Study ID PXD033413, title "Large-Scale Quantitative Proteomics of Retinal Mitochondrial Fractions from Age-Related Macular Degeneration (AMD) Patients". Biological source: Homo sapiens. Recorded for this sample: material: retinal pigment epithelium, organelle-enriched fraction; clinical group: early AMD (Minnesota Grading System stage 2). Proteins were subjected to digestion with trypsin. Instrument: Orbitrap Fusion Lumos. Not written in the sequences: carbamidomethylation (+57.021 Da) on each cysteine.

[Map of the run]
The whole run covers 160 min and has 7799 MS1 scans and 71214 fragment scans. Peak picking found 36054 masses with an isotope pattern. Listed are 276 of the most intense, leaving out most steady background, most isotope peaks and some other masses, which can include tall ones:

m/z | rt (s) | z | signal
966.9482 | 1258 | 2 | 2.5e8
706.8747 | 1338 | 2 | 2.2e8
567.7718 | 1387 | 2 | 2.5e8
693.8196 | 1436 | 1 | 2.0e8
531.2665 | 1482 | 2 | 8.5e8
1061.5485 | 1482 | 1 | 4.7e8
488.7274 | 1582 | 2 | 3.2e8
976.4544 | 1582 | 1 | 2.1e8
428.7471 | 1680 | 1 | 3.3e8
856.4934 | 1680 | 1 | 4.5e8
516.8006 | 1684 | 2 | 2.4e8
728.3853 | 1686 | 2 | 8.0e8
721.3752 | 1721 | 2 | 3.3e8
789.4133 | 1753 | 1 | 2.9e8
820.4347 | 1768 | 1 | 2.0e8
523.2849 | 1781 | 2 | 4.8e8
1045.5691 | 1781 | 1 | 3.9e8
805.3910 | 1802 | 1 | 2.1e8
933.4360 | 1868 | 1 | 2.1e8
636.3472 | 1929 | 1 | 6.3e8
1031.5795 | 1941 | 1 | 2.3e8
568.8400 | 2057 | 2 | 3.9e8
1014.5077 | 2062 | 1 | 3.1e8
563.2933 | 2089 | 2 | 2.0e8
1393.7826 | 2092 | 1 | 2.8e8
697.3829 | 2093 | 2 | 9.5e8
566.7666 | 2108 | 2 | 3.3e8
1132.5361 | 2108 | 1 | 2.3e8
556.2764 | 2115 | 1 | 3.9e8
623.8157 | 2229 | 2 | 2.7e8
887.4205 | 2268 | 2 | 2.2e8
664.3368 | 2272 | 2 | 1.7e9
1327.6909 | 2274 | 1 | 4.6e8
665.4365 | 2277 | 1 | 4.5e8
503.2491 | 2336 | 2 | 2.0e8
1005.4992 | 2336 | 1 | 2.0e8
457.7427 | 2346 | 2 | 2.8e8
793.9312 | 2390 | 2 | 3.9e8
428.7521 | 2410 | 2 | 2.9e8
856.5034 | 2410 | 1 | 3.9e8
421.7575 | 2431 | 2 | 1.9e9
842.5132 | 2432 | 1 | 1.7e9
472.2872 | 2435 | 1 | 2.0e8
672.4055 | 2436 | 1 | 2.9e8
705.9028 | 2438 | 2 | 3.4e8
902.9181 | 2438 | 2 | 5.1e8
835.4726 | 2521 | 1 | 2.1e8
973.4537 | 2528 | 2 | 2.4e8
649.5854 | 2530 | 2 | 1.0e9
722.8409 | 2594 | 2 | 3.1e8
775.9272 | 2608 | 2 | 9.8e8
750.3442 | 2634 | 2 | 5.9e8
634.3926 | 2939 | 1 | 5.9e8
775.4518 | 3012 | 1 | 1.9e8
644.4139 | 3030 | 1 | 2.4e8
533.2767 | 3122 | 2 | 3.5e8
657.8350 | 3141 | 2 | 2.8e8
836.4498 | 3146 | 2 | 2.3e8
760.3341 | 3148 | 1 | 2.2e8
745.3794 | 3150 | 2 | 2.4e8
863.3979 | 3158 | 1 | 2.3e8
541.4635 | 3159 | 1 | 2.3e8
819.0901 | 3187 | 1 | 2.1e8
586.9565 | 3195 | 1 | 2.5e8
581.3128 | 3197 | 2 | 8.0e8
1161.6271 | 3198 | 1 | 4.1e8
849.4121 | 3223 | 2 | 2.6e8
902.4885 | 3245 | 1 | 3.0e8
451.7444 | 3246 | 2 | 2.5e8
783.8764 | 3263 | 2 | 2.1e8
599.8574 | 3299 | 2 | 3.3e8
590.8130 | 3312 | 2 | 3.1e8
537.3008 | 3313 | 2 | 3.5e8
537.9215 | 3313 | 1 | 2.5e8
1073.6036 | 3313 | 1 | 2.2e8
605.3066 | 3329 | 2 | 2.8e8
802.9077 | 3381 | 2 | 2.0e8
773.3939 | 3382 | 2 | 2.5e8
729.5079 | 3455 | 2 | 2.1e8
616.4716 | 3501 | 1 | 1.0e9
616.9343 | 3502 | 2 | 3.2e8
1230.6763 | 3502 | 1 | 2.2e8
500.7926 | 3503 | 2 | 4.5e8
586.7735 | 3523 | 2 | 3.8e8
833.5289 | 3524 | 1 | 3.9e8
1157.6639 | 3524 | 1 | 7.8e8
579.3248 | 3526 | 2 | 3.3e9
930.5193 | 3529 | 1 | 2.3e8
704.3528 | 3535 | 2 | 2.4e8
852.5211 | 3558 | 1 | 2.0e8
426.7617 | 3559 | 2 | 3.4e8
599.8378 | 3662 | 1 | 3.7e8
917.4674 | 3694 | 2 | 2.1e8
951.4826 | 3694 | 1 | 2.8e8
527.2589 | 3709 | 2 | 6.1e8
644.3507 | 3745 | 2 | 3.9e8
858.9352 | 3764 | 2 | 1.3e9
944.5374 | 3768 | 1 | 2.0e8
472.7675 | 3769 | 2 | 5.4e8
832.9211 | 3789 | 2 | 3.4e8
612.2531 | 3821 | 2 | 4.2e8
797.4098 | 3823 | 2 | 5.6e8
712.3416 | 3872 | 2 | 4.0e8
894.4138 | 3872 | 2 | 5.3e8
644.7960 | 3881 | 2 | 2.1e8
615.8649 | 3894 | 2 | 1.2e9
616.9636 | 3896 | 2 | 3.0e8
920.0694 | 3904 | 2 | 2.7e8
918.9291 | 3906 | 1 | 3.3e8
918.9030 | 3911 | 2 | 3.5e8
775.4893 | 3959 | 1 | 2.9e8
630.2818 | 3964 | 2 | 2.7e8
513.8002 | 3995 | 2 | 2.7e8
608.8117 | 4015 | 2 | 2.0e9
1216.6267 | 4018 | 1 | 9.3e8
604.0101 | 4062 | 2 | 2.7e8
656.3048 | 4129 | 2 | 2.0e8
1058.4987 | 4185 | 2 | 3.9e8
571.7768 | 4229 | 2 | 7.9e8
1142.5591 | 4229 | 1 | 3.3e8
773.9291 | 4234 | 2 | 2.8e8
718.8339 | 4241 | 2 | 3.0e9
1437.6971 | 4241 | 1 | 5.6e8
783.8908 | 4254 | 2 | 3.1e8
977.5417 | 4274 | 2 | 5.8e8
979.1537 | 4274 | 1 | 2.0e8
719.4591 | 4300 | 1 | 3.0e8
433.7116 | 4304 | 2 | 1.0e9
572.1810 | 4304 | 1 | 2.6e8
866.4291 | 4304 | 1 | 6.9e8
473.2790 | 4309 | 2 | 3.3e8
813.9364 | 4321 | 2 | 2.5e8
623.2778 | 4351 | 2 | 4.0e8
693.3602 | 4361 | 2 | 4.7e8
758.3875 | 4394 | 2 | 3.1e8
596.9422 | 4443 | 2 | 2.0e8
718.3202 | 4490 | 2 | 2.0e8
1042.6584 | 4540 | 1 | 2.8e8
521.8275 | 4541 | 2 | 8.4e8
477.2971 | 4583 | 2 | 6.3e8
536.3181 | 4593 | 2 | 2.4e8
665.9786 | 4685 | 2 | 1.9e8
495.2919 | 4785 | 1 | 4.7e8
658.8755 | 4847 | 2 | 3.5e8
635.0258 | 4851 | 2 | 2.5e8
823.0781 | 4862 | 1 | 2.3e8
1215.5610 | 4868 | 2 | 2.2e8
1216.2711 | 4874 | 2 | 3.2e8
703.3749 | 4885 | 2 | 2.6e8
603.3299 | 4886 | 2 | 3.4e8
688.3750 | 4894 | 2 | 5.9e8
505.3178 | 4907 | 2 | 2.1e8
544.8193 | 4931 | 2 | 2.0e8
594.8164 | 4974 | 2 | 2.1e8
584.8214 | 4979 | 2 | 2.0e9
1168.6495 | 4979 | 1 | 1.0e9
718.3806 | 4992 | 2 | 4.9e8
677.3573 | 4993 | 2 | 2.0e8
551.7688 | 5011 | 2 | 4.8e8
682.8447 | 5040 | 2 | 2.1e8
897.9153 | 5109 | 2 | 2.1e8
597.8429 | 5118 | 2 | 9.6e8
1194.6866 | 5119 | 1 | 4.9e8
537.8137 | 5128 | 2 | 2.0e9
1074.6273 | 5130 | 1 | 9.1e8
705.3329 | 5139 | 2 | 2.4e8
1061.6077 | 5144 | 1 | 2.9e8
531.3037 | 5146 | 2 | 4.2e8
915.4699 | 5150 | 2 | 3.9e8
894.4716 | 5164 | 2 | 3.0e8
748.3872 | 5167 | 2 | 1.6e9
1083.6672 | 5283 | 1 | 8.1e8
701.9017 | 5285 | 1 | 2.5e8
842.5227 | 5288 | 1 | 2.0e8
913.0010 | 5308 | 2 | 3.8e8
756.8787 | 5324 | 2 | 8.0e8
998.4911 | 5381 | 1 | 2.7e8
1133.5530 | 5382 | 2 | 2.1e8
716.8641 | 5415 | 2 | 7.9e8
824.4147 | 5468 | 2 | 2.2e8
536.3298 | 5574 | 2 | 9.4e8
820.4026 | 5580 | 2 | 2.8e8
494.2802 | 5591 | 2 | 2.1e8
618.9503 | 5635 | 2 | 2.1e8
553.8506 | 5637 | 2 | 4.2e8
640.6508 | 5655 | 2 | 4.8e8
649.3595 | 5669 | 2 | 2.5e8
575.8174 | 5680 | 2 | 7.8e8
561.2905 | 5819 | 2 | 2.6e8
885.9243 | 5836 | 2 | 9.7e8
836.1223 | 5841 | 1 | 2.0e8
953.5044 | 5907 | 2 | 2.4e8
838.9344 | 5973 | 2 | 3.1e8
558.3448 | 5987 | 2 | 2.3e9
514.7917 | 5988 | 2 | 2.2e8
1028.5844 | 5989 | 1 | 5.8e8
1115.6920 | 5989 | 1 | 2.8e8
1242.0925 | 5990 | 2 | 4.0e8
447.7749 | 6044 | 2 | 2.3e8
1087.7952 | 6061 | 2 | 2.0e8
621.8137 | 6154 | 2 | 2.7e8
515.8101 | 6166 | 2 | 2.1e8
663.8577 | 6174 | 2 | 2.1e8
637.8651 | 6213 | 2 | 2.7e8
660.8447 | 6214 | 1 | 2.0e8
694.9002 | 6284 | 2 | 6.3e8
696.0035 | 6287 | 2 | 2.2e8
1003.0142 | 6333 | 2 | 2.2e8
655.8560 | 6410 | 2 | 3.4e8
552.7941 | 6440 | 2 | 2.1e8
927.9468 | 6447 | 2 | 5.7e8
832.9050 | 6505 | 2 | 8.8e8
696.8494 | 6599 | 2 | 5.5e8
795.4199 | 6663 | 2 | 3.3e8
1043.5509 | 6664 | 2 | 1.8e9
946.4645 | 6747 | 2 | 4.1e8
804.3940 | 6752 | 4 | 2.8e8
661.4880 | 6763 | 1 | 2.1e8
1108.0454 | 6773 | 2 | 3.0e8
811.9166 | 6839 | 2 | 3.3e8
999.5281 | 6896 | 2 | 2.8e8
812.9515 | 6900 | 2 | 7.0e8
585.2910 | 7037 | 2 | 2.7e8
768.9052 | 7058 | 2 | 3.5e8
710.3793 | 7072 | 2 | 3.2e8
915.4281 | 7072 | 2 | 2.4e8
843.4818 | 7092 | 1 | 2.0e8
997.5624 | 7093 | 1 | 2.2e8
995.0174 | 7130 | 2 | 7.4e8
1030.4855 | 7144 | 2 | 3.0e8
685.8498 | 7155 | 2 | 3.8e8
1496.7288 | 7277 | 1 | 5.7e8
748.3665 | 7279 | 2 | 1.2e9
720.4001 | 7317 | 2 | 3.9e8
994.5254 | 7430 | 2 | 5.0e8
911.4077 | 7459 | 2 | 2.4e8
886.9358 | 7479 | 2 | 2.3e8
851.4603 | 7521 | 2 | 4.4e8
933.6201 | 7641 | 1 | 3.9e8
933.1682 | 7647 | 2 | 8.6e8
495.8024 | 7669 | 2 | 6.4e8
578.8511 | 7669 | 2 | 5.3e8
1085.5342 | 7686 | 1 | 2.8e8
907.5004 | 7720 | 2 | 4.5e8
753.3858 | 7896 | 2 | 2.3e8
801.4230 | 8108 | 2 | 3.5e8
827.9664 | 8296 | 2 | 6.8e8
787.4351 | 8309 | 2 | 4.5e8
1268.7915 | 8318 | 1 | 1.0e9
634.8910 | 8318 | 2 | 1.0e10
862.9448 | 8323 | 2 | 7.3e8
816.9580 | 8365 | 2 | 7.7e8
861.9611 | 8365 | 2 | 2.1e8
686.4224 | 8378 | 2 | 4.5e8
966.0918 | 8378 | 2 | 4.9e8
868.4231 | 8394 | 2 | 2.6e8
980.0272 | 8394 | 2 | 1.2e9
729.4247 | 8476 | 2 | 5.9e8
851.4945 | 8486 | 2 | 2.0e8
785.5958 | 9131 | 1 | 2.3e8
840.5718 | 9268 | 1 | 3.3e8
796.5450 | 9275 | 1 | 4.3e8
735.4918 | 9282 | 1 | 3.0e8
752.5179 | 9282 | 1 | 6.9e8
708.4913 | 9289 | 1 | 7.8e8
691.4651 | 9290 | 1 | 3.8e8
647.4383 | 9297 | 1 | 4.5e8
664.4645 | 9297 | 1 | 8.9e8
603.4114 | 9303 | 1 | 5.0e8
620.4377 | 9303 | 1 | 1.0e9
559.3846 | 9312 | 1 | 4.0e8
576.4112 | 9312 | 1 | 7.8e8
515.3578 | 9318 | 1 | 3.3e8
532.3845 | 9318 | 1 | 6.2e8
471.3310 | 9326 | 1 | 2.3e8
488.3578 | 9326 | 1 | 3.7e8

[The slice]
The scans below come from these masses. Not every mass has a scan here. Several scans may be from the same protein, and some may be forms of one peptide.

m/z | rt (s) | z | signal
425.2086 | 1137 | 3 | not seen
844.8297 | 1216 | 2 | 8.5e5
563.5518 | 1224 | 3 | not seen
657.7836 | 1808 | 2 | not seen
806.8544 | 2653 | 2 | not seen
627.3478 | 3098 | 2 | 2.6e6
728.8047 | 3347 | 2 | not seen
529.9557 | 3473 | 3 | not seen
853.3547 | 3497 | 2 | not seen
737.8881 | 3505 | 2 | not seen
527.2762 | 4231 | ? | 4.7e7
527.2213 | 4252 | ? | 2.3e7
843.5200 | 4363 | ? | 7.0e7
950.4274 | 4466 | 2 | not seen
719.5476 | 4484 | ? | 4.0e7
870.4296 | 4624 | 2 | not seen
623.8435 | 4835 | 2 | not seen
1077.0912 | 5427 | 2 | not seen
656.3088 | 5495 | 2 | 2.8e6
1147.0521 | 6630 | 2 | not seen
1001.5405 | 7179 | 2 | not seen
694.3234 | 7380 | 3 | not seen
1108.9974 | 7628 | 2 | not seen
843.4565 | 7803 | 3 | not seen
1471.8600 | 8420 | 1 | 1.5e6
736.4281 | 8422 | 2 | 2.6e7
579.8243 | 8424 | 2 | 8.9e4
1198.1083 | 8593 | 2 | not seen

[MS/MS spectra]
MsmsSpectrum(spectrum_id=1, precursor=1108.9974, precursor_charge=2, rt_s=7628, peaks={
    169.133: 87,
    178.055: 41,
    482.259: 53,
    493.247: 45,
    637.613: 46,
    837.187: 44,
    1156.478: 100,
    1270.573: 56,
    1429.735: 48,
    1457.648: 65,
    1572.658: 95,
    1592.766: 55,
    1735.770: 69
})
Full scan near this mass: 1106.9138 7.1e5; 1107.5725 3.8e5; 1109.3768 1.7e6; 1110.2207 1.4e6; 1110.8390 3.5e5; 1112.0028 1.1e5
Explained peaks: 1156.478 [y_10], 1457.648 [y_13], 1572.658 [y_14], 1735.770 [y_15], 482.259 [b_5]
Proposed peptide: LGDPVYDSTITESMDDMLSK
Probability: 0.60
Runners-up: anything else [0.40]
From: Glutathione hydrolase 7 (GGT7, Q9UJ14), if the peptide is right

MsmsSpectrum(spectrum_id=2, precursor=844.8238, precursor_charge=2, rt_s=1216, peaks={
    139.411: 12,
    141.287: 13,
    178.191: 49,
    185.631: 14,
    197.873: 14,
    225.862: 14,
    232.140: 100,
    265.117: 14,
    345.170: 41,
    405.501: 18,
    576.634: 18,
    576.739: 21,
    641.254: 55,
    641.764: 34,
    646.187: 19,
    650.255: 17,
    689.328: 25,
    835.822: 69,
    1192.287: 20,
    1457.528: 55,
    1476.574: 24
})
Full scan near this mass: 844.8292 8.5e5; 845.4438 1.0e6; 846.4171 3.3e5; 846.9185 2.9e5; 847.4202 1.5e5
Explained peaks: 232.140 [y_2], 689.328 [y_6], 576.739 [y_10++], 641.254 [y_11++], 1457.528 [b_12], 265.117 [a_2], 835.822 [prec-H2O++]
Proposed peptide: EYDECTSDGREDGR
Probability: 0.90
From: Protein sel-1 homolog 1 (SEL1L, Q9UBV2)

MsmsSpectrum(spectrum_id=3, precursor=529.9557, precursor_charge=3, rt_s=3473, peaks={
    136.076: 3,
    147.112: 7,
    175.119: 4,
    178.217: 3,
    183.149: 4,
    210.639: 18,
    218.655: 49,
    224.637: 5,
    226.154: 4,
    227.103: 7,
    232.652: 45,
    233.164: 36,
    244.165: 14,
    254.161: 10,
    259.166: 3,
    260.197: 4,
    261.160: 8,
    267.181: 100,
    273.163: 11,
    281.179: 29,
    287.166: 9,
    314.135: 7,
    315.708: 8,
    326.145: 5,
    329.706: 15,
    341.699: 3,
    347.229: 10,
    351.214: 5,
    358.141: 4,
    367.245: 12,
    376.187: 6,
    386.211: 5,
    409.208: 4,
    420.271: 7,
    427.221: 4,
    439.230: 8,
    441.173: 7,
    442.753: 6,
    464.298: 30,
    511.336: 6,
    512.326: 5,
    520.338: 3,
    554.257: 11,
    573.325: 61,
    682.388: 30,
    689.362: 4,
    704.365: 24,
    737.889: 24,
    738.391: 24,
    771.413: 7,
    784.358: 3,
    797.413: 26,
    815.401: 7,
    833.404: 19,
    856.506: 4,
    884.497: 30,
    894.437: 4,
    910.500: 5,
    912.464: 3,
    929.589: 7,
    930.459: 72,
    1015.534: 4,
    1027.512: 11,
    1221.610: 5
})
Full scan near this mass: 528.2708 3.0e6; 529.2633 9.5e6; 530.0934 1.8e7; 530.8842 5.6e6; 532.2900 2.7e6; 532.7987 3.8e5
Explained peaks: 147.112 [y_1], 260.197 [y_2], 347.229 [y_3], 573.325 [y_5], 287.166 [y_5++], 704.365 [y_6], 833.404 [y_7], 930.459 [y_8], 1027.512 [y_9], 1221.610 [y_11], 689.362 [y_12++], 737.889 [y_13++], 367.245 [b_3], 464.298 [b_4], 232.652 [b_4++], 281.179 [b_5++], 329.706 [b_6++], 884.497 [b_8], 442.753 [b_8++], 1015.534 [b_9], 815.401 [y_7-H2O], 175.119 [b_3-H2O++], 183.149 [a_2], 856.506 [a_8], 227.103 [int PE], 254.161 [int PR], 314.135 [int PES], 351.214 [int PRP], 358.141 [int PEM], 427.221 [int PESL], 738.391 [y_13++ iso1]
Proposed peptide: LPRPPPPEMPESLK
Probability: 0.99
From: Solute carrier family 25 member 3 (SLC25A3, Q00325)
Likely also present: FLDPNNIPK (2+), giving 244.165 [y_2], 261.160 [b_2], 376.187 [b_3], 682.388 [y_6], 797.413 [y_7], 910.500 [y_8]

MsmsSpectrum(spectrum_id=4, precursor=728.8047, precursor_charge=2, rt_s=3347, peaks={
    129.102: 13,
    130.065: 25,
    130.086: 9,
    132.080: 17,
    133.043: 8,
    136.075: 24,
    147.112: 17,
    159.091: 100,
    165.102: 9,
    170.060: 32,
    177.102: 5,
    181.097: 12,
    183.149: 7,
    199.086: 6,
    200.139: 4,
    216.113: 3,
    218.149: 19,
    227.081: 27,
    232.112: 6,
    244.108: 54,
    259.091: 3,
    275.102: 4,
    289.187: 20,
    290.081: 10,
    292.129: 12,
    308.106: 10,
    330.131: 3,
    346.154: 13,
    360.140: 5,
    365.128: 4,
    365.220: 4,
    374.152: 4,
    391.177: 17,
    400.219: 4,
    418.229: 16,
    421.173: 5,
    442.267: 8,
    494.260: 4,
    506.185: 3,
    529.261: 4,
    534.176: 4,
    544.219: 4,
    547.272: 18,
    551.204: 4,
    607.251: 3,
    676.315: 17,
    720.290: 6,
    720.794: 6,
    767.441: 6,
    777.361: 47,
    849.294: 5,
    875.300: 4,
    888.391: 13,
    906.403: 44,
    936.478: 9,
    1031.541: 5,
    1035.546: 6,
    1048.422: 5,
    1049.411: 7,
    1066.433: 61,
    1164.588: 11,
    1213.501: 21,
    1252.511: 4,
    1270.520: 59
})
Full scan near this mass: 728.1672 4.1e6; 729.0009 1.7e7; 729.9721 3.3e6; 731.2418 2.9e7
Explained peaks: 147.112 [y_1], 218.149 [y_2], 289.187 [y_3], 418.229 [y_4], 547.272 [y_5], 676.315 [y_6], 777.361 [y_7], 906.403 [y_8], 1066.433 [y_9], 1213.501 [y_10], 607.251 [y_10++], 1270.520 [y_11], 244.108 [b_2], 391.177 [b_3], 551.204 [b_4], 129.102 [y_1-H2O], 130.086 [y_1-NH3], 200.139 [y_2-H2O], 400.219 [y_4-H2O], 529.261 [y_5-H2O], 888.391 [y_8-H2O], 1048.422 [y_9-H2O], 1049.411 [y_9-NH3], 1252.511 [y_11-H2O], 216.113 [a_2], 720.290 [prec-NH3++], 259.091 [int EE], 290.081 [int CE], 308.106 [int FC], 330.131 [int EEA], 360.140 [int ETE], 365.128 [int GFC], 133.043 [imm. C(cam)], 159.091 [imm. W], 720.794 [prec-NH3++ iso1]
Proposed peptide: WGFCETEEEAAK
Probability: 0.99
From: Protein sel-1 homolog 1 (SEL1L, Q9UBV2)

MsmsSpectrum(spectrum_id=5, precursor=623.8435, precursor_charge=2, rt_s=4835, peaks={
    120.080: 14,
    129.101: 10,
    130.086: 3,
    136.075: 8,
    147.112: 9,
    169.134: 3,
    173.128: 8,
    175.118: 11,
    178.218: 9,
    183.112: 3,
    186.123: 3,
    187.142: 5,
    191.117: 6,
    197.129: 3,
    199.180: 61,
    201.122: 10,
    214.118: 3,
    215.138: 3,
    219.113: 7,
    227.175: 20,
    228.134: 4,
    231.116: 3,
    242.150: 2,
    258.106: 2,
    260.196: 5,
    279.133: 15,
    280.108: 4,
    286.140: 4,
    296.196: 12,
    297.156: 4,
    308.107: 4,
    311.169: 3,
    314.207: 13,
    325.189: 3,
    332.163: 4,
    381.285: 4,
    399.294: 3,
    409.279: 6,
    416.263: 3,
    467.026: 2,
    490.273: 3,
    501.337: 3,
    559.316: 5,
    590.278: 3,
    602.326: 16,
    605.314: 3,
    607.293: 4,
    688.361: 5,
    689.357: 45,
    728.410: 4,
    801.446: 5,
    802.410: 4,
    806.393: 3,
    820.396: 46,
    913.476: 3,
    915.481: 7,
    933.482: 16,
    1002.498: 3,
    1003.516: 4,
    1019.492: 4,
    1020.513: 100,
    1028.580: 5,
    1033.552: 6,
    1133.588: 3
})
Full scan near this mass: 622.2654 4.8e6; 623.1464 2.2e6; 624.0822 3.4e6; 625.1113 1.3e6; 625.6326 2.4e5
Explained peaks: 175.118 [y_1], 416.263 [y_3], 602.326 [y_5], 689.357 [y_6], 820.396 [y_7], 933.482 [y_8], 1020.513 [y_9], 1133.588 [y_10], 227.175 [b_2], 314.207 [b_3], 1002.498 [y_9-H2O], 296.196 [b_3-H2O], 409.279 [b_4-H2O], 199.180 [a_2], 173.128 [int IS-CO], 183.112 [int IS-H2O], 201.122 [int IS], 242.150 [int LQ], 332.163 [int SLM]
Proposed peptide: LISLMSGELQR
Probability: 0.99
From: C2 domain-containing protein 5 (C2CD5, Q86YS7)

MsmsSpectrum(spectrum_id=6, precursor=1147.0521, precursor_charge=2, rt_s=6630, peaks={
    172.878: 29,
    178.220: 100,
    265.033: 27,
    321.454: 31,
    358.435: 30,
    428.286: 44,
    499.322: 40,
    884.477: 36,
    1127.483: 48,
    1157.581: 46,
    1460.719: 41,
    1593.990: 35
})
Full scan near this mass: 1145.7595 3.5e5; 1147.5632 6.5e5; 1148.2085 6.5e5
Explained peaks: 428.286 [y_4], 499.322 [y_5], 884.477 [y_9], 1157.581 [y_12], 1460.719 [y_15]
Proposed peptide: LQSFDEITAMTGDGVNDAPALK
Probability: 0.60
Runners-up: anything else [0.40]
From: Sarcoplasmic/endoplasmic reticulum calcium ATPase 2 (ATP2A2, P16615), if the peptide is right

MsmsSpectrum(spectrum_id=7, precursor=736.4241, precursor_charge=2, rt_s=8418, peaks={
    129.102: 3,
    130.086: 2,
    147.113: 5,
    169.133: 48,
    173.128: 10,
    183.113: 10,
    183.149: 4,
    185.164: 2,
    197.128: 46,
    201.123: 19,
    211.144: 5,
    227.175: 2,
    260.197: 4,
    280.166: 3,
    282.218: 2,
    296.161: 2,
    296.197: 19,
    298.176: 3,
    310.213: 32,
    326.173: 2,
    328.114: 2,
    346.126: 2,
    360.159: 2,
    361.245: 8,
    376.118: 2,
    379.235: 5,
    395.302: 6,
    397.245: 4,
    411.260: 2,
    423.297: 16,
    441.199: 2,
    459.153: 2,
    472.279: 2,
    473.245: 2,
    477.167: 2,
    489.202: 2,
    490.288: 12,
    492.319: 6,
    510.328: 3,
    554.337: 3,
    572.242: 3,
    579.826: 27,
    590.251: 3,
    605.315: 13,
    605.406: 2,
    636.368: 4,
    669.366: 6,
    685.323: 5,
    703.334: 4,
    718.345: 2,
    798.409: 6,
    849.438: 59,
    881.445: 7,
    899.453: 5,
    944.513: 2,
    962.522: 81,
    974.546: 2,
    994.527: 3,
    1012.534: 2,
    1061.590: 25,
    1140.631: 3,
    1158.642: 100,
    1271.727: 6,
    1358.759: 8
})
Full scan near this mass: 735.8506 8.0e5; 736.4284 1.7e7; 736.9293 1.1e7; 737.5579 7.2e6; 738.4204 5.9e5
Explained peaks: 147.113 [y_1], 260.197 [y_2], 361.245 [y_3], 490.288 [y_4], 605.315 [y_5], 849.438 [y_7], 962.522 [y_8], 1061.590 [y_9], 1158.642 [y_10], 579.826 [y_10++], 1271.727 [y_11], 636.368 [y_11++], 1358.759 [y_12], 201.123 [b_2], 411.260 [b_4], 510.328 [b_5], 129.102 [y_1-H2O], 130.086 [y_1-NH3], 472.279 [y_4-H2O], 718.345 [y_6-H2O], 944.513 [y_8-H2O], 1140.631 [y_10-H2O], 183.113 [b_2-H2O], 296.197 [b_3-H2O], 492.319 [b_5-H2O], 605.406 [b_6-H2O], 173.128 [a_2], 169.133 [int PV-CO], 183.149 [int LP-CO], 197.128 [int PV], 211.144 [int LP], 227.175 [int IL], 280.166 [int SLP-H2O], 298.176 [int SLP], 310.213 [int LPV], 328.114 [int DET-H2O], 346.126 [int DET], 360.159 [int LMD], 376.118 [int MDE], 397.245 [int SLPV], 423.297 [int LPVI], 473.245 [int ILMD], 477.167 [int MDET], 489.202 [int LMDE], 554.337 [int PVILM], 669.366 [int PVILMD]
Proposed peptide: ISLPVILMDETLK
Probability: 0.99
From: Sarcoplasmic/endoplasmic reticulum calcium ATPase 2 (ATP2A2, P16615)

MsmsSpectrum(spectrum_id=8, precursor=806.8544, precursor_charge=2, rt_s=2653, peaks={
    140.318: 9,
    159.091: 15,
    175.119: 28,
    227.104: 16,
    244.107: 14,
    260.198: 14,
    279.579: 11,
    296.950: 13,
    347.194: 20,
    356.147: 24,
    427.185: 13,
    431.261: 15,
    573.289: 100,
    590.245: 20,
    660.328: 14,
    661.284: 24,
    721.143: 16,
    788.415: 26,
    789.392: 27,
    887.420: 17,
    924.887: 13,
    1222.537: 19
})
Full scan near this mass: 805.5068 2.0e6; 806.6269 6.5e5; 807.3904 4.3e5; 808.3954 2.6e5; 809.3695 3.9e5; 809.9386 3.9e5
Explained peaks: 175.119 [y_1], 1222.537 [y_10], 244.107 [b_2], 159.091 [imm. W]
Proposed peptide: WGFCETEEEAAKR
Probability: 0.90
From: Protein sel-1 homolog 1 (SEL1L, Q9UBV2)

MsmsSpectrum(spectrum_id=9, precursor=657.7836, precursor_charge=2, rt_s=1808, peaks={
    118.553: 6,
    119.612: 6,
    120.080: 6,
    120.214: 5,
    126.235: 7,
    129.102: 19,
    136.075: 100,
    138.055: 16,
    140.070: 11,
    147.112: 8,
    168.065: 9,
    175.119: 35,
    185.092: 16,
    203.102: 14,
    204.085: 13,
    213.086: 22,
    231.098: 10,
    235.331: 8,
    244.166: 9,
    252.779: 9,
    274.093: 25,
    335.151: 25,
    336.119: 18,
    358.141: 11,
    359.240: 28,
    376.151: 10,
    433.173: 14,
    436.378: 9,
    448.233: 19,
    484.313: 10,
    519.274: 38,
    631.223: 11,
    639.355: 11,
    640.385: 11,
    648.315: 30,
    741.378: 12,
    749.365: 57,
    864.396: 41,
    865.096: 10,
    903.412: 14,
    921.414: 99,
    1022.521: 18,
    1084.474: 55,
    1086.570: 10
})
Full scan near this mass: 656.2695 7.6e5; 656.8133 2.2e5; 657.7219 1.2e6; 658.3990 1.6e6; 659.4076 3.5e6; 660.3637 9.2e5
Explained peaks: 175.119 [y_1], 335.151 [y_2], 448.233 [y_3], 519.274 [y_4], 648.315 [y_5], 749.365 [y_6], 864.396 [y_7], 921.414 [y_8], 1084.474 [y_9], 231.098 [b_2], 903.412 [y_8-H2O], 213.086 [b_2-H2O], 376.151 [b_3-H2O], 433.173 [b_4-H2O], 203.102 [a_2], 336.119 [int YGD], 136.075 [imm. Y]
Proposed peptide: ETYGDTEAICR
Probability: 0.99
From: Plasma membrane calcium-transporting ATPase 2 (ATP2B2, Q01814)

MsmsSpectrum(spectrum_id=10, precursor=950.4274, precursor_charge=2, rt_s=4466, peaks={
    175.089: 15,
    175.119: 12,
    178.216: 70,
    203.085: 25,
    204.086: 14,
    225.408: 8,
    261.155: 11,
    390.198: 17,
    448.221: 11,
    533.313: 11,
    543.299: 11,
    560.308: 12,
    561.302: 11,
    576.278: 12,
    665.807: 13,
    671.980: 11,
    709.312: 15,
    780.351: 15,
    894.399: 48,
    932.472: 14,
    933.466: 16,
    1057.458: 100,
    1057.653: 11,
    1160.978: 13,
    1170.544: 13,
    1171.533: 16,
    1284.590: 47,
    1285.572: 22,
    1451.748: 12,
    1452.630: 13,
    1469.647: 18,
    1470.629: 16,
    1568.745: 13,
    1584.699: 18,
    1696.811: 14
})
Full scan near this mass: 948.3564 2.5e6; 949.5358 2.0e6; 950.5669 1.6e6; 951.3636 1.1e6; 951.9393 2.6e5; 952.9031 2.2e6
Explained peaks: 175.119 [y_1], 709.312 [y_5], 780.351 [y_6], 894.399 [y_7], 1057.458 [y_8], 1170.544 [y_9], 1284.590 [y_10], 1469.647 [y_12], 1584.699 [y_13], 203.085 [b_2], 1452.630 [y_12-NH3], 175.089 [a_2]
Proposed peptide: MALDGQNIYNACCTLR
Probability: 0.99
From: Polypyrimidine tract-binding protein 3 (PTBP3, O95758)

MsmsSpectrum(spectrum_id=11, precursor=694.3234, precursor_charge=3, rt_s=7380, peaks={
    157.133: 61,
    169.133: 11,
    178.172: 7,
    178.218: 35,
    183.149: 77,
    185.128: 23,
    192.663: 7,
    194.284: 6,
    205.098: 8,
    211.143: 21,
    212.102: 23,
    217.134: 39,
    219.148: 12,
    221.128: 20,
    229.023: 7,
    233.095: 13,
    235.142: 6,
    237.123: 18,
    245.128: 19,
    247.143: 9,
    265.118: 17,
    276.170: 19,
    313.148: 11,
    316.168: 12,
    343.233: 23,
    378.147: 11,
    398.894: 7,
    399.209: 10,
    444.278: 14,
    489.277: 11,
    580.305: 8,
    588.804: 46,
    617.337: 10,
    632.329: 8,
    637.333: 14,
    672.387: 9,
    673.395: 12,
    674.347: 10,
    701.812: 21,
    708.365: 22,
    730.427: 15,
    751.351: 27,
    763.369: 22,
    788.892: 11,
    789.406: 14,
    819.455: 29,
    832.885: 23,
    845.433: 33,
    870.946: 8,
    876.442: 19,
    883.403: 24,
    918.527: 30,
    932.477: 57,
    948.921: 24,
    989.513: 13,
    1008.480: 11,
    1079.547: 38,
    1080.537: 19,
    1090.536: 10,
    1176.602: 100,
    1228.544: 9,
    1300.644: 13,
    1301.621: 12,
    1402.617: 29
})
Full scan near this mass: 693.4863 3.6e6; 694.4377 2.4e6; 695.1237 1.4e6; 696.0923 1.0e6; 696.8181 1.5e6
Explained peaks: 1402.617 [y_12], 701.812 [y_12++], 751.351 [y_13++], 832.885 [y_14++], 883.403 [y_15++], 948.921 [y_16++], 185.128 [b_2], 316.168 [b_3], 399.209 [b_4-H2O], 157.133 [a_2]
Proposed peptide: AIMTYVSCYYHAFAGAQK
Probability: 0.90
From: a variant or close relative of Alpha-actinin-4 (ACTN4, O43707)
Likely also present: FKPSYVHSFGLTPNYIVFVETPVK (4+), giving 276.170 [b_2], 343.233 [y_3], 444.278 [y_4], 672.387 [y_6], 819.455 [y_7], 918.527 [y_8]

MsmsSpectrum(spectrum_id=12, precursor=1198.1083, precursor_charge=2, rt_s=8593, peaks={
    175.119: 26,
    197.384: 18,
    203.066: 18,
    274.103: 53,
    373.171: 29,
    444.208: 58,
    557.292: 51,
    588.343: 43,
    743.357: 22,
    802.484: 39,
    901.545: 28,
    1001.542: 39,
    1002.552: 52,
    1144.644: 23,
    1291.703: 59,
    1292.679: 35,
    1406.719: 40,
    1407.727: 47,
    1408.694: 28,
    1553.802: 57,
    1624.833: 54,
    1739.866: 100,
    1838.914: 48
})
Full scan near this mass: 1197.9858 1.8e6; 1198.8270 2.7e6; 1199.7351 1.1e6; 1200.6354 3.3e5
Explained peaks: 175.119 [y_1], 588.343 [y_6], 802.484 [y_8], 901.545 [y_9], 1144.644 [y_11], 1291.703 [y_12], 1406.719 [y_13], 1553.802 [y_14], 1624.833 [y_15], 1739.866 [y_16], 1838.914 [y_17], 203.066 [b_2], 274.103 [b_3], 373.171 [b_4], 444.208 [b_5], 557.292 [b_6], 1407.727 [y_13 iso1]
Proposed peptide: SDAVALVDAFDFQDVTLGSVLGR
Probability: 0.99
From: Peroxisomal acyl-coenzyme A oxidase 1 (ACOX1, Q15067)

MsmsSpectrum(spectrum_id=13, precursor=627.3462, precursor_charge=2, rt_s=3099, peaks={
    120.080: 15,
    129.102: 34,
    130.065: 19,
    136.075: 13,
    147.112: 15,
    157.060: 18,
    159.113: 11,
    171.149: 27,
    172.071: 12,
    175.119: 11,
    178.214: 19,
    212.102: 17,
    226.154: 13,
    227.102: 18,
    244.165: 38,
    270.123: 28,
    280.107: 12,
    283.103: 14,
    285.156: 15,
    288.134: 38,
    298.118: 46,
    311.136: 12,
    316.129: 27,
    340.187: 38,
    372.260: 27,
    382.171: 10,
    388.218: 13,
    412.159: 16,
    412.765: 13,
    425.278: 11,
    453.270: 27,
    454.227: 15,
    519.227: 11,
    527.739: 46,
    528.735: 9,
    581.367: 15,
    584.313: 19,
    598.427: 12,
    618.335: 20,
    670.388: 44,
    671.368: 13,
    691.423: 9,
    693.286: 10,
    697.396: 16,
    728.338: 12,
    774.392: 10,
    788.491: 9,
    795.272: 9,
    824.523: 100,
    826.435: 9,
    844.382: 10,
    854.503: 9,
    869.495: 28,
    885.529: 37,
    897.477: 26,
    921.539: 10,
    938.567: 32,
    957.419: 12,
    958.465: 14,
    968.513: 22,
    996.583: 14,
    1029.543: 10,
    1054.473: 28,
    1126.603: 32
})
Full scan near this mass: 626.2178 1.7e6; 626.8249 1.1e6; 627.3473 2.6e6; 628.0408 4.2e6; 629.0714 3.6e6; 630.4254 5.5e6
Explained peaks: 147.112 [y_1], 244.165 [y_2], 372.260 [y_3], 598.427 [y_5], 824.523 [y_7], 412.765 [y_7++], 938.567 [y_8], 316.129 [b_2], 129.102 [y_1-H2O], 226.154 [y_2-H2O], 921.539 [y_8-NH3], 298.118 [b_2-H2O], 412.159 [b_3-H2O], 288.134 [a_2], 340.187 [int PEL], 453.270 [int PELI], 454.227 [int NPEL], 581.367 [int PELIK]
Proposed peptide: EWNPELIKPK
Probability: 0.99
From: Actin-associated protein FAM107A (FAM107A, O95990)

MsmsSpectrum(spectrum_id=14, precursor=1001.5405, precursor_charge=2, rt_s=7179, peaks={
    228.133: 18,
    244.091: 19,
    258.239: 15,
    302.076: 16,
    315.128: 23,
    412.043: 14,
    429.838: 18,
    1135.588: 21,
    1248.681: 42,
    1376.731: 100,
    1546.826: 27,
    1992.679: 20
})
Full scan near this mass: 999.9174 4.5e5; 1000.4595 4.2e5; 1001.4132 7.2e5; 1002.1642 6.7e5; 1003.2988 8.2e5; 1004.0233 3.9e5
Explained peaks: 1135.588 [y_9], 1248.681 [y_10], 1376.731 [y_12], 1546.826 [y_14], 228.133 [int LN], 244.091 [int NE], 315.128 [int NEA]
Proposed peptide: VLNEAVGALMYHTITLTR
Probability: 0.60
Runners-up: anything else [0.40]
From: C-terminal-binding protein 1 (CTBP1, Q13363), if the peptide is right

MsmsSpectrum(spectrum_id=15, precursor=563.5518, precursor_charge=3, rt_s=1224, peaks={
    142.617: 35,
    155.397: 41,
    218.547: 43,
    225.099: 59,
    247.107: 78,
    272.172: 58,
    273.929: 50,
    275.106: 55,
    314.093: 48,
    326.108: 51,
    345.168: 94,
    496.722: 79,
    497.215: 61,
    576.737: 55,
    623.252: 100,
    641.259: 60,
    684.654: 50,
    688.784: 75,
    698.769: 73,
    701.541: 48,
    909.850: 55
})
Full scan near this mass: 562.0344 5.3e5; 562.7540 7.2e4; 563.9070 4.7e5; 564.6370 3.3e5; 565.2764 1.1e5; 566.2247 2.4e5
Explained peaks: 345.168 [y_6++], 496.722 [y_9++], 576.737 [y_10++], 641.259 [y_11++], 698.769 [y_12++], 275.106 [b_2-H2O]
Proposed peptide: EYDECTSDGREDGR
Probability: 0.90
From: Protein sel-1 homolog 1 (SEL1L, Q9UBV2)

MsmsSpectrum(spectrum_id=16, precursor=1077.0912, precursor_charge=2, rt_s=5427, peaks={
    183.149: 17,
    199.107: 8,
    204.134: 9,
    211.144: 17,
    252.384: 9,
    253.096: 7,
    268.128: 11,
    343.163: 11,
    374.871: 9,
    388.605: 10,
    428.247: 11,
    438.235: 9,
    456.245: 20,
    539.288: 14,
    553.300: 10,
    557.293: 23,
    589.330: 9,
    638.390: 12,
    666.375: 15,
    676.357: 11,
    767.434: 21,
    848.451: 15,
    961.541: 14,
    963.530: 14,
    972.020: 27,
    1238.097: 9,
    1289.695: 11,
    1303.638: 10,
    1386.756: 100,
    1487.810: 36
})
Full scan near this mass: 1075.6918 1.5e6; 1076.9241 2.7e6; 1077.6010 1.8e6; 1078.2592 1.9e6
Explained peaks: 204.134 [y_2], 589.330 [y_6], 676.357 [y_7], 848.451 [y_9], 961.541 [y_10], 1289.695 [y_14], 1386.756 [y_15], 1487.810 [y_16], 972.020 [y_21++], 211.144 [b_2], 553.300 [b_6], 666.375 [b_7], 767.434 [b_8], 963.530 [y_21-NH3++], 183.149 [a_2], 638.390 [a_7], 199.107 [int PT], 343.163 [int PTSG], 456.245 [int PTSGI], 557.293 [int PTSGIT]
Proposed peptide: PLPTSGITPGATVLTASGQTVGK
Probability: 0.90
From: Iron-sulfur cluster assembly factor IBA57, mitochondrial (IBA57, Q5T440)

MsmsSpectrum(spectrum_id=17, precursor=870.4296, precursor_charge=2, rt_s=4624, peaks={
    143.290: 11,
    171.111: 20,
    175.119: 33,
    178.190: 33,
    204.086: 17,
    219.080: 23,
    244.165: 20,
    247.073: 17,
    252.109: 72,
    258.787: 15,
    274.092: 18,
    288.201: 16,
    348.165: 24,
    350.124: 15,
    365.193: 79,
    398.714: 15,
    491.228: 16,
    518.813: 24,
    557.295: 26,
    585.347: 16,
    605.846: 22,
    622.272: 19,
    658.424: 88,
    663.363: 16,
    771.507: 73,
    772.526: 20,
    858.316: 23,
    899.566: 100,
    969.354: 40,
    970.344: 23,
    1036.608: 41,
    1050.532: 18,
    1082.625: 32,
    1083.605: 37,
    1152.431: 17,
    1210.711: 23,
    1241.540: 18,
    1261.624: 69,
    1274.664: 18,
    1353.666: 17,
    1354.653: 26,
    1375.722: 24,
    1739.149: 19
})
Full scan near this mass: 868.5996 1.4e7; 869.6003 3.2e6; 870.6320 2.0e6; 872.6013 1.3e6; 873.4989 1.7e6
Explained peaks: 175.119 [y_1], 288.201 [y_2], 658.424 [y_6], 771.507 [y_7], 899.566 [y_8], 1036.608 [y_9], 518.813 [y_9++], 605.846 [y_11++], 663.363 [y_12++], 969.354 [b_9], 1152.431 [b_11-NH3]
Proposed peptide: [Gln->pyro-Glu]-QSSEDSSHQISALVLR
Probability: 0.99
From: Rab GTPase-binding effector protein 1 (RABEP1, Q15276)

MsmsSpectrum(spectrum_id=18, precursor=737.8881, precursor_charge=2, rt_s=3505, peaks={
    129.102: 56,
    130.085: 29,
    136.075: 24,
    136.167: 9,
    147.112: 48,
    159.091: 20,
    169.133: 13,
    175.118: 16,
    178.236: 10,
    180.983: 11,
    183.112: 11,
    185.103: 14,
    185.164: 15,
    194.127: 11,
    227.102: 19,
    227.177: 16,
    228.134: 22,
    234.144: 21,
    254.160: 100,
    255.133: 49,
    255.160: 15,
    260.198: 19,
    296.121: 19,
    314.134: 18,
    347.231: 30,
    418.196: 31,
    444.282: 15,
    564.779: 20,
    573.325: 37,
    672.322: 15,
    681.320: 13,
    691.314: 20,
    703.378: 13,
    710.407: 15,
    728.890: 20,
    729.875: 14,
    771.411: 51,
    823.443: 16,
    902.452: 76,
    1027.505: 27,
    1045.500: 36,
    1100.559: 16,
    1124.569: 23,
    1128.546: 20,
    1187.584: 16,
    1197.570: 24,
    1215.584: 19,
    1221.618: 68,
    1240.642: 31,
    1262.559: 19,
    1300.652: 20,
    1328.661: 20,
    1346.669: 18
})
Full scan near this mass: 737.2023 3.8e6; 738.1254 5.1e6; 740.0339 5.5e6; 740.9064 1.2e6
Relative to scan 3, the neutral mass is about 113.08 Da lighter. Shared peaks include that scan's y_1, y_2, y_3, y_5, y_9 and y_11. Shifted by that mass: that scan's b_3 to 254.160 (b_2 here), b_8 to 771.411 (b_7 here), b_9 to 902.452 (b_8 here).
Explained peaks: 147.112 [y_1], 260.198 [y_2], 347.231 [y_3], 573.325 [y_5], 1027.505 [y_9], 1124.569 [y_10], 1221.618 [y_11], 254.160 [b_2], 771.411 [b_7], 902.452 [b_8], 1128.546 [b_10], 564.779 [b_10++], 1215.584 [b_11], 1328.661 [b_12], 129.102 [y_1-H2O], 130.085 [y_1-NH3], 1197.570 [b_11-H2O], 1100.559 [a_10], 1187.584 [a_11], 728.890 [prec-H2O++], 227.102 [int PE], 296.121 [int PES-H2O], 314.134 [int PES]
Proposed peptide: PRPPPPEMPESLK
Probability: 0.99
From: Solute carrier family 25 member 3 (SLC25A3, Q00325)

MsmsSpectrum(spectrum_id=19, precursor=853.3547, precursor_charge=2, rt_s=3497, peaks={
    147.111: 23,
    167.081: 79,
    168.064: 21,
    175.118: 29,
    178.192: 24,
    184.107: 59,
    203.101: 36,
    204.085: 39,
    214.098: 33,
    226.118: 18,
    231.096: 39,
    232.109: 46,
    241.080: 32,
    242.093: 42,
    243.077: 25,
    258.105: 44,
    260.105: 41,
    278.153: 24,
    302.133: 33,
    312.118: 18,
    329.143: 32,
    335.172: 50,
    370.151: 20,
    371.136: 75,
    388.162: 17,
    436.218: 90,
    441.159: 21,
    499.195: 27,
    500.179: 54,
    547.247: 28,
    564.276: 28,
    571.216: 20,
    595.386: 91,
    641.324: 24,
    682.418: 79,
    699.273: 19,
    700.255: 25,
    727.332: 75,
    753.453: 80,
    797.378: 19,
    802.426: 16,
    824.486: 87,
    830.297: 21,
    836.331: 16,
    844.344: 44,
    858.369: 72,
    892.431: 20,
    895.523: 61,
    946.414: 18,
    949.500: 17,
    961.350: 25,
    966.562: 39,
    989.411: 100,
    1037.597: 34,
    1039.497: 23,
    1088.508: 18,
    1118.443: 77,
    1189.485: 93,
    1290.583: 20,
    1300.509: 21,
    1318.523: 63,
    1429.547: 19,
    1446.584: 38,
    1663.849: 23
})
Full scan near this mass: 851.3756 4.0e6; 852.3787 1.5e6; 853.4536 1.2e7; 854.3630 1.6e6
Explained peaks: 147.111 [y_1], 278.153 [y_2], 335.172 [y_3], 436.218 [y_4], 564.276 [y_5], 727.332 [y_6], 858.369 [y_7], 989.411 [y_8], 1118.443 [y_9], 1189.485 [y_10], 1318.523 [y_11], 1446.584 [y_12], 260.105 [b_2], 388.162 [b_3], 547.247 [y_5-NH3], 1300.509 [y_11-H2O], 1429.547 [y_12-NH3], 242.093 [b_2-H2O], 243.077 [b_2-NH3], 370.151 [b_3-H2O], 371.136 [b_3-NH3], 499.195 [b_4-H2O], 500.179 [b_4-NH3], 571.216 [b_5-NH3], 699.273 [b_6-H2O], 700.255 [b_6-NH3], 830.297 [b_7-H2O], 961.350 [b_8-H2O], 232.109 [a_2], 844.344 [prec-H2O++], 258.105 [int QE], 329.143 [int QEA]
Proposed peptide: QMQEAEMMYQTGMK
Probability: 0.99
From: Protein sel-1 homolog 1 (SEL1L, Q9UBV2)

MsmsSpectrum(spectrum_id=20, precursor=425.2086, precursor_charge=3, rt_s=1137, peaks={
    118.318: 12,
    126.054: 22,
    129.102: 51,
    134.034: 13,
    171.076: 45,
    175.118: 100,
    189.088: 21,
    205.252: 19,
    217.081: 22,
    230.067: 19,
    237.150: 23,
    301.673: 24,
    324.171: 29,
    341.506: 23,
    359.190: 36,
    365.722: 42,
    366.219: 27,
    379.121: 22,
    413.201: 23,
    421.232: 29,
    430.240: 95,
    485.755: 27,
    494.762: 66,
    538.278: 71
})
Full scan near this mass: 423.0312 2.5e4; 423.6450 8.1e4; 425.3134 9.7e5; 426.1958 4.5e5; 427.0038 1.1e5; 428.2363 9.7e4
Explained peaks: 175.118 [y_1], 237.150 [y_4++], 301.673 [y_5++], 365.722 [y_6++], 430.240 [y_7++], 494.762 [y_8++], 538.278 [y_9++], 359.190 [y_9+++], 421.232 [y_7-H2O++], 485.755 [y_8-H2O++], 171.076 [a_2], 189.088 [int SE-CO], 217.081 [int SE]
Proposed peptide: [Gln->pyro-Glu]-QSSEEKEAARR
Probability: 0.99
From: Guanine nucleotide-binding protein G(z) subunit alpha (GNAZ, P19086)

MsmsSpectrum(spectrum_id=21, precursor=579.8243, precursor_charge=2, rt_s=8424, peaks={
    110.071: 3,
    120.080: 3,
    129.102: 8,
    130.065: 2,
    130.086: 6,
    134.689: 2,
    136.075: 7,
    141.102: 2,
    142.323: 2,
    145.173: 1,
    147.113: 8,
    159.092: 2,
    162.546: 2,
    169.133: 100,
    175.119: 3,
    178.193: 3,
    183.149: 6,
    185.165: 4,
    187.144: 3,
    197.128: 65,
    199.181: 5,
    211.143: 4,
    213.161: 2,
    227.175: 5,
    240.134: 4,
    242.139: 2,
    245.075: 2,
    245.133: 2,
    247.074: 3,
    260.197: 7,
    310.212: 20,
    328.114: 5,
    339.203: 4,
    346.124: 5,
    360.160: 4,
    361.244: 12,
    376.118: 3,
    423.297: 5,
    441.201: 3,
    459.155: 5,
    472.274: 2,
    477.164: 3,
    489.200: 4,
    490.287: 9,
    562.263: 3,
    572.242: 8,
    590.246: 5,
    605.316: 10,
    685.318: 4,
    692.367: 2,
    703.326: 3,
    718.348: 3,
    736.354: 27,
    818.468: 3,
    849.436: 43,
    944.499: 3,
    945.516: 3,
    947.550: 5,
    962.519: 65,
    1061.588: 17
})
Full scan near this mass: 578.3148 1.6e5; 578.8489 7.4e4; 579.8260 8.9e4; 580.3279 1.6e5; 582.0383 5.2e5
Against scan 7, the neutral mass is about 313.20 Da lighter. The peaks in common include that scan's y_1, y_2, y_3, y_4, y_5, y_7, y_8 and y_9. Shifted by that mass: that scan's b_5 to 197.128 (b_2 here).
Explained peaks: 147.113 [y_1], 260.197 [y_2], 361.244 [y_3], 490.287 [y_4], 605.316 [y_5], 736.354 [y_6], 849.436 [y_7], 962.519 [y_8], 1061.588 [y_9], 197.128 [b_2], 310.212 [b_3], 423.297 [b_4], 129.102 [y_1-H2O], 130.086 [y_1-NH3], 472.274 [y_4-H2O], 718.348 [y_6-H2O], 169.133 [a_2], 185.165 [int VI-CO], 199.181 [int IL-CO], 213.161 [int VI], 227.175 [int IL], 245.075 [int DE], 245.133 [int LM], 247.074 [int MD], 328.114 [int DET-H2O], 346.124 [int DET], 360.160 [int LMD], 376.118 [int MDE], 477.164 [int MDET], 489.200 [int LMDE]
Proposed peptide: PVILMDETLK
Probability: 0.99
From: Sarcoplasmic/endoplasmic reticulum calcium ATPase 2 (ATP2A2, P16615)

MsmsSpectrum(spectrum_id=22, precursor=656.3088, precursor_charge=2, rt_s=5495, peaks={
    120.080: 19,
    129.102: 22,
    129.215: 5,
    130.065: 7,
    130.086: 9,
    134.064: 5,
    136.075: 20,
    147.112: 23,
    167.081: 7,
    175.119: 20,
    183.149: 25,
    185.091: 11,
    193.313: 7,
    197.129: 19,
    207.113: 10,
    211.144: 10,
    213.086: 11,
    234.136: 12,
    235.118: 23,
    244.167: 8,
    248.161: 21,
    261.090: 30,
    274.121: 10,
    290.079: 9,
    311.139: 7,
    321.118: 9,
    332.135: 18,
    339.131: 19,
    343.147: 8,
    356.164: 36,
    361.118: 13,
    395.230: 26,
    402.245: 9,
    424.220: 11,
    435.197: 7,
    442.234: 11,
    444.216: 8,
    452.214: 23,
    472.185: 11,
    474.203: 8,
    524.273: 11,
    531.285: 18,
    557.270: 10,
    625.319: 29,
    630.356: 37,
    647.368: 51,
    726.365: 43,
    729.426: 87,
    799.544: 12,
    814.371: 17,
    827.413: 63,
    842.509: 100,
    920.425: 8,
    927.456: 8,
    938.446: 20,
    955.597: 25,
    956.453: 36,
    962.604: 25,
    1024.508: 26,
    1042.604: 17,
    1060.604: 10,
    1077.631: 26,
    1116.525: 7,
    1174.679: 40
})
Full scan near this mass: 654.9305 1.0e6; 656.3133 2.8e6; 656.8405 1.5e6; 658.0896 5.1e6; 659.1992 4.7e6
Explained peaks: 147.112 [y_1], 248.161 [y_2], 395.230 [y_3], 524.273 [y_4], 625.319 [y_5], 726.365 [y_6], 827.413 [y_7], 956.453 [y_8], 356.164 [b_3], 129.102 [y_1-H2O], 130.086 [y_1-NH3], 938.446 [y_8-H2O], 207.113 [b_2-H2O], 197.129 [a_2], 120.080 [imm. F]
Proposed peptide: [Gln->pyro-Glu]-QLMETTTEFTK
Probability: 0.99
From: Coiled-coil domain-containing protein 90B, mitochondrial (CCDC90B, Q9GZT6)
Likely also present: DGPSLLVVEQVR (2+), giving 175.119 [y_1], 402.245 [y_3], 531.285 [y_4], 630.356 [y_5], 729.426 [y_6], 842.509 [y_7], 955.597 [y_8]

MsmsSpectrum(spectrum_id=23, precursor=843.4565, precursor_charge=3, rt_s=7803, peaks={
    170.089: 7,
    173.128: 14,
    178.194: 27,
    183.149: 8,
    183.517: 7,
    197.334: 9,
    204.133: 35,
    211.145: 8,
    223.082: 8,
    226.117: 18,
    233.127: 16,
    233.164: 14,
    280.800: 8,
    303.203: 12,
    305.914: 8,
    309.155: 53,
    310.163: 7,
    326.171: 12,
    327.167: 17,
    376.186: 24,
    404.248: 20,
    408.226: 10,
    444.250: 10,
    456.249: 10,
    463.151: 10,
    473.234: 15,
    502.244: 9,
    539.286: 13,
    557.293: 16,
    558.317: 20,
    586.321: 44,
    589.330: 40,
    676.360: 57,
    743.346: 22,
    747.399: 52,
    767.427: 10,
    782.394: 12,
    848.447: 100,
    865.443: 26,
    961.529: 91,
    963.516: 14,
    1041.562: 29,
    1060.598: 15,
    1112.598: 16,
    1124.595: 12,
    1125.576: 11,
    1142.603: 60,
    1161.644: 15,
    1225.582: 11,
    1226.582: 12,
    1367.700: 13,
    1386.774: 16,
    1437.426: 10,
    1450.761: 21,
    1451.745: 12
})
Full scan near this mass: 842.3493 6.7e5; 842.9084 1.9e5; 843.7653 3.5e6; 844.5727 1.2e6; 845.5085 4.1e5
Relative to scan 16, the neutral mass is about 375.18 Da heavier. Shared peaks include scan 16's y_2, y_6, y_7, y_9 and y_10. Moved by the same mass: scan 16's b_2 to 586.321 (b_5 here), b_7 to 1041.562 (b_10 here), b_8 to 1142.603 (b_11 here).
Explained peaks: 204.133 [y_2], 303.203 [y_3], 404.248 [y_4], 589.330 [y_6], 676.360 [y_7], 747.399 [y_8], 848.447 [y_9], 961.529 [y_10], 1060.598 [y_11], 1161.644 [y_12], 376.186 [b_3], 473.234 [b_4], 586.321 [b_5], 1041.562 [b_10], 1142.603 [b_11], 963.516 [y_21-NH3++], 1124.595 [b_11-H2O], 1450.761 [b_15-H2O], 233.164 [a_2], 183.149 [int PL-CO], 211.145 [int PL], 226.117 [int PGA], 326.171 [int LDP], 327.167 [int TPGA], 557.293 [int PTSGIT]
Proposed peptide: FLDPLPTSGITPGATVLTASGQTVGK
Probability: 0.99
From: Iron-sulfur cluster assembly factor IBA57, mitochondrial (IBA57, Q5T440)

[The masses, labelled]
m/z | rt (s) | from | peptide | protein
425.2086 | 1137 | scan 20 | [Gln->pyro-Glu]-QSSEEKEAARR | GNAZ
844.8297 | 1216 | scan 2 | EYDECTSDGREDGR | SEL1L
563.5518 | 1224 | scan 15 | EYDECTSDGREDGR | SEL1L
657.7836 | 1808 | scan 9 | ETYGDTEAICR | ATP2B2
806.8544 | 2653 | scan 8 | WGFCETEEEAAKR | SEL1L
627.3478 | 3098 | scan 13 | EWNPELIKPK | FAM107A
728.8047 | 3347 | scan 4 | WGFCETEEEAAK | SEL1L
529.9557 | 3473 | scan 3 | LPRPPPPEMPESLK | SLC25A3
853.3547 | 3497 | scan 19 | QMQEAEMMYQTGMK | SEL1L
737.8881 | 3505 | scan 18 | PRPPPPEMPESLK | SLC25A3
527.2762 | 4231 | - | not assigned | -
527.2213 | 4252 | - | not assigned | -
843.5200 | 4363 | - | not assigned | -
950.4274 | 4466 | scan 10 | MALDGQNIYNACCTLR | PTBP3
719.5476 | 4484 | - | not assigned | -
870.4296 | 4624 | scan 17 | [Gln->pyro-Glu]-QSSEDSSHQISALVLR | RABEP1
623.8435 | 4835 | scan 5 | LISLMSGELQR | C2CD5
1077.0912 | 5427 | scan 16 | PLPTSGITPGATVLTASGQTVGK | IBA57
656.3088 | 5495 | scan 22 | [Gln->pyro-Glu]-QLMETTTEFTK | CCDC90B
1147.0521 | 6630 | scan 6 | LQSFDEITAMTGDGVNDAPALK (uncertain) | ATP2A2, if the peptide is right
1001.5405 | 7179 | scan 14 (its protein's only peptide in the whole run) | VLNEAVGALMYHTITLTR (uncertain) | CTBP1, if the peptide is right (rests on one peptide)
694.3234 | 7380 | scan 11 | AIMTYVSCYYHAFAGAQK | a variant or close relative of ACTN4
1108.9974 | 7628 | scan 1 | LGDPVYDSTITESMDDMLSK (uncertain) | GGT7, if the peptide is right
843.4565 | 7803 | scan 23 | FLDPLPTSGITPGATVLTASGQTVGK | IBA57
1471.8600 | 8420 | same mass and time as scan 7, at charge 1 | ISLPVILMDETLK | ATP2A2
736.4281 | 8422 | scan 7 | ISLPVILMDETLK | ATP2A2
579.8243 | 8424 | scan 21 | PVILMDETLK | ATP2A2
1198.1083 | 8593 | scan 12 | SDAVALVDAFDFQDVTLGSVLGR | ACOX1

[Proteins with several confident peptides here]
- Scans 2, 4, 8, 15 and 19: 4 peptides of Protein sel-1 homolog 1 (SEL1L, Q9UBV2). These scans cover residues 137-150, 165-177 and 179-192 of its 794 residues.
- Scans 3 and 18: 2 peptides of Solute carrier family 25 member 3 (SLC25A3, Q00325). These scans cover residues 342-355 of its 362 residues.
- Scans 7 and 21: 2 peptides of Sarcoplasmic/endoplasmic reticulum calcium ATPase 2 (ATP2A2, P16615). These scans cover residues 972-984 of its 1042 residues. Scan 6 may belong here too.
- Scans 16 and 23: 2 peptides of Iron-sulfur cluster assembly factor IBA57, mitochondrial (IBA57, Q5T440). These scans cover residues 284-309 of its 356 residues.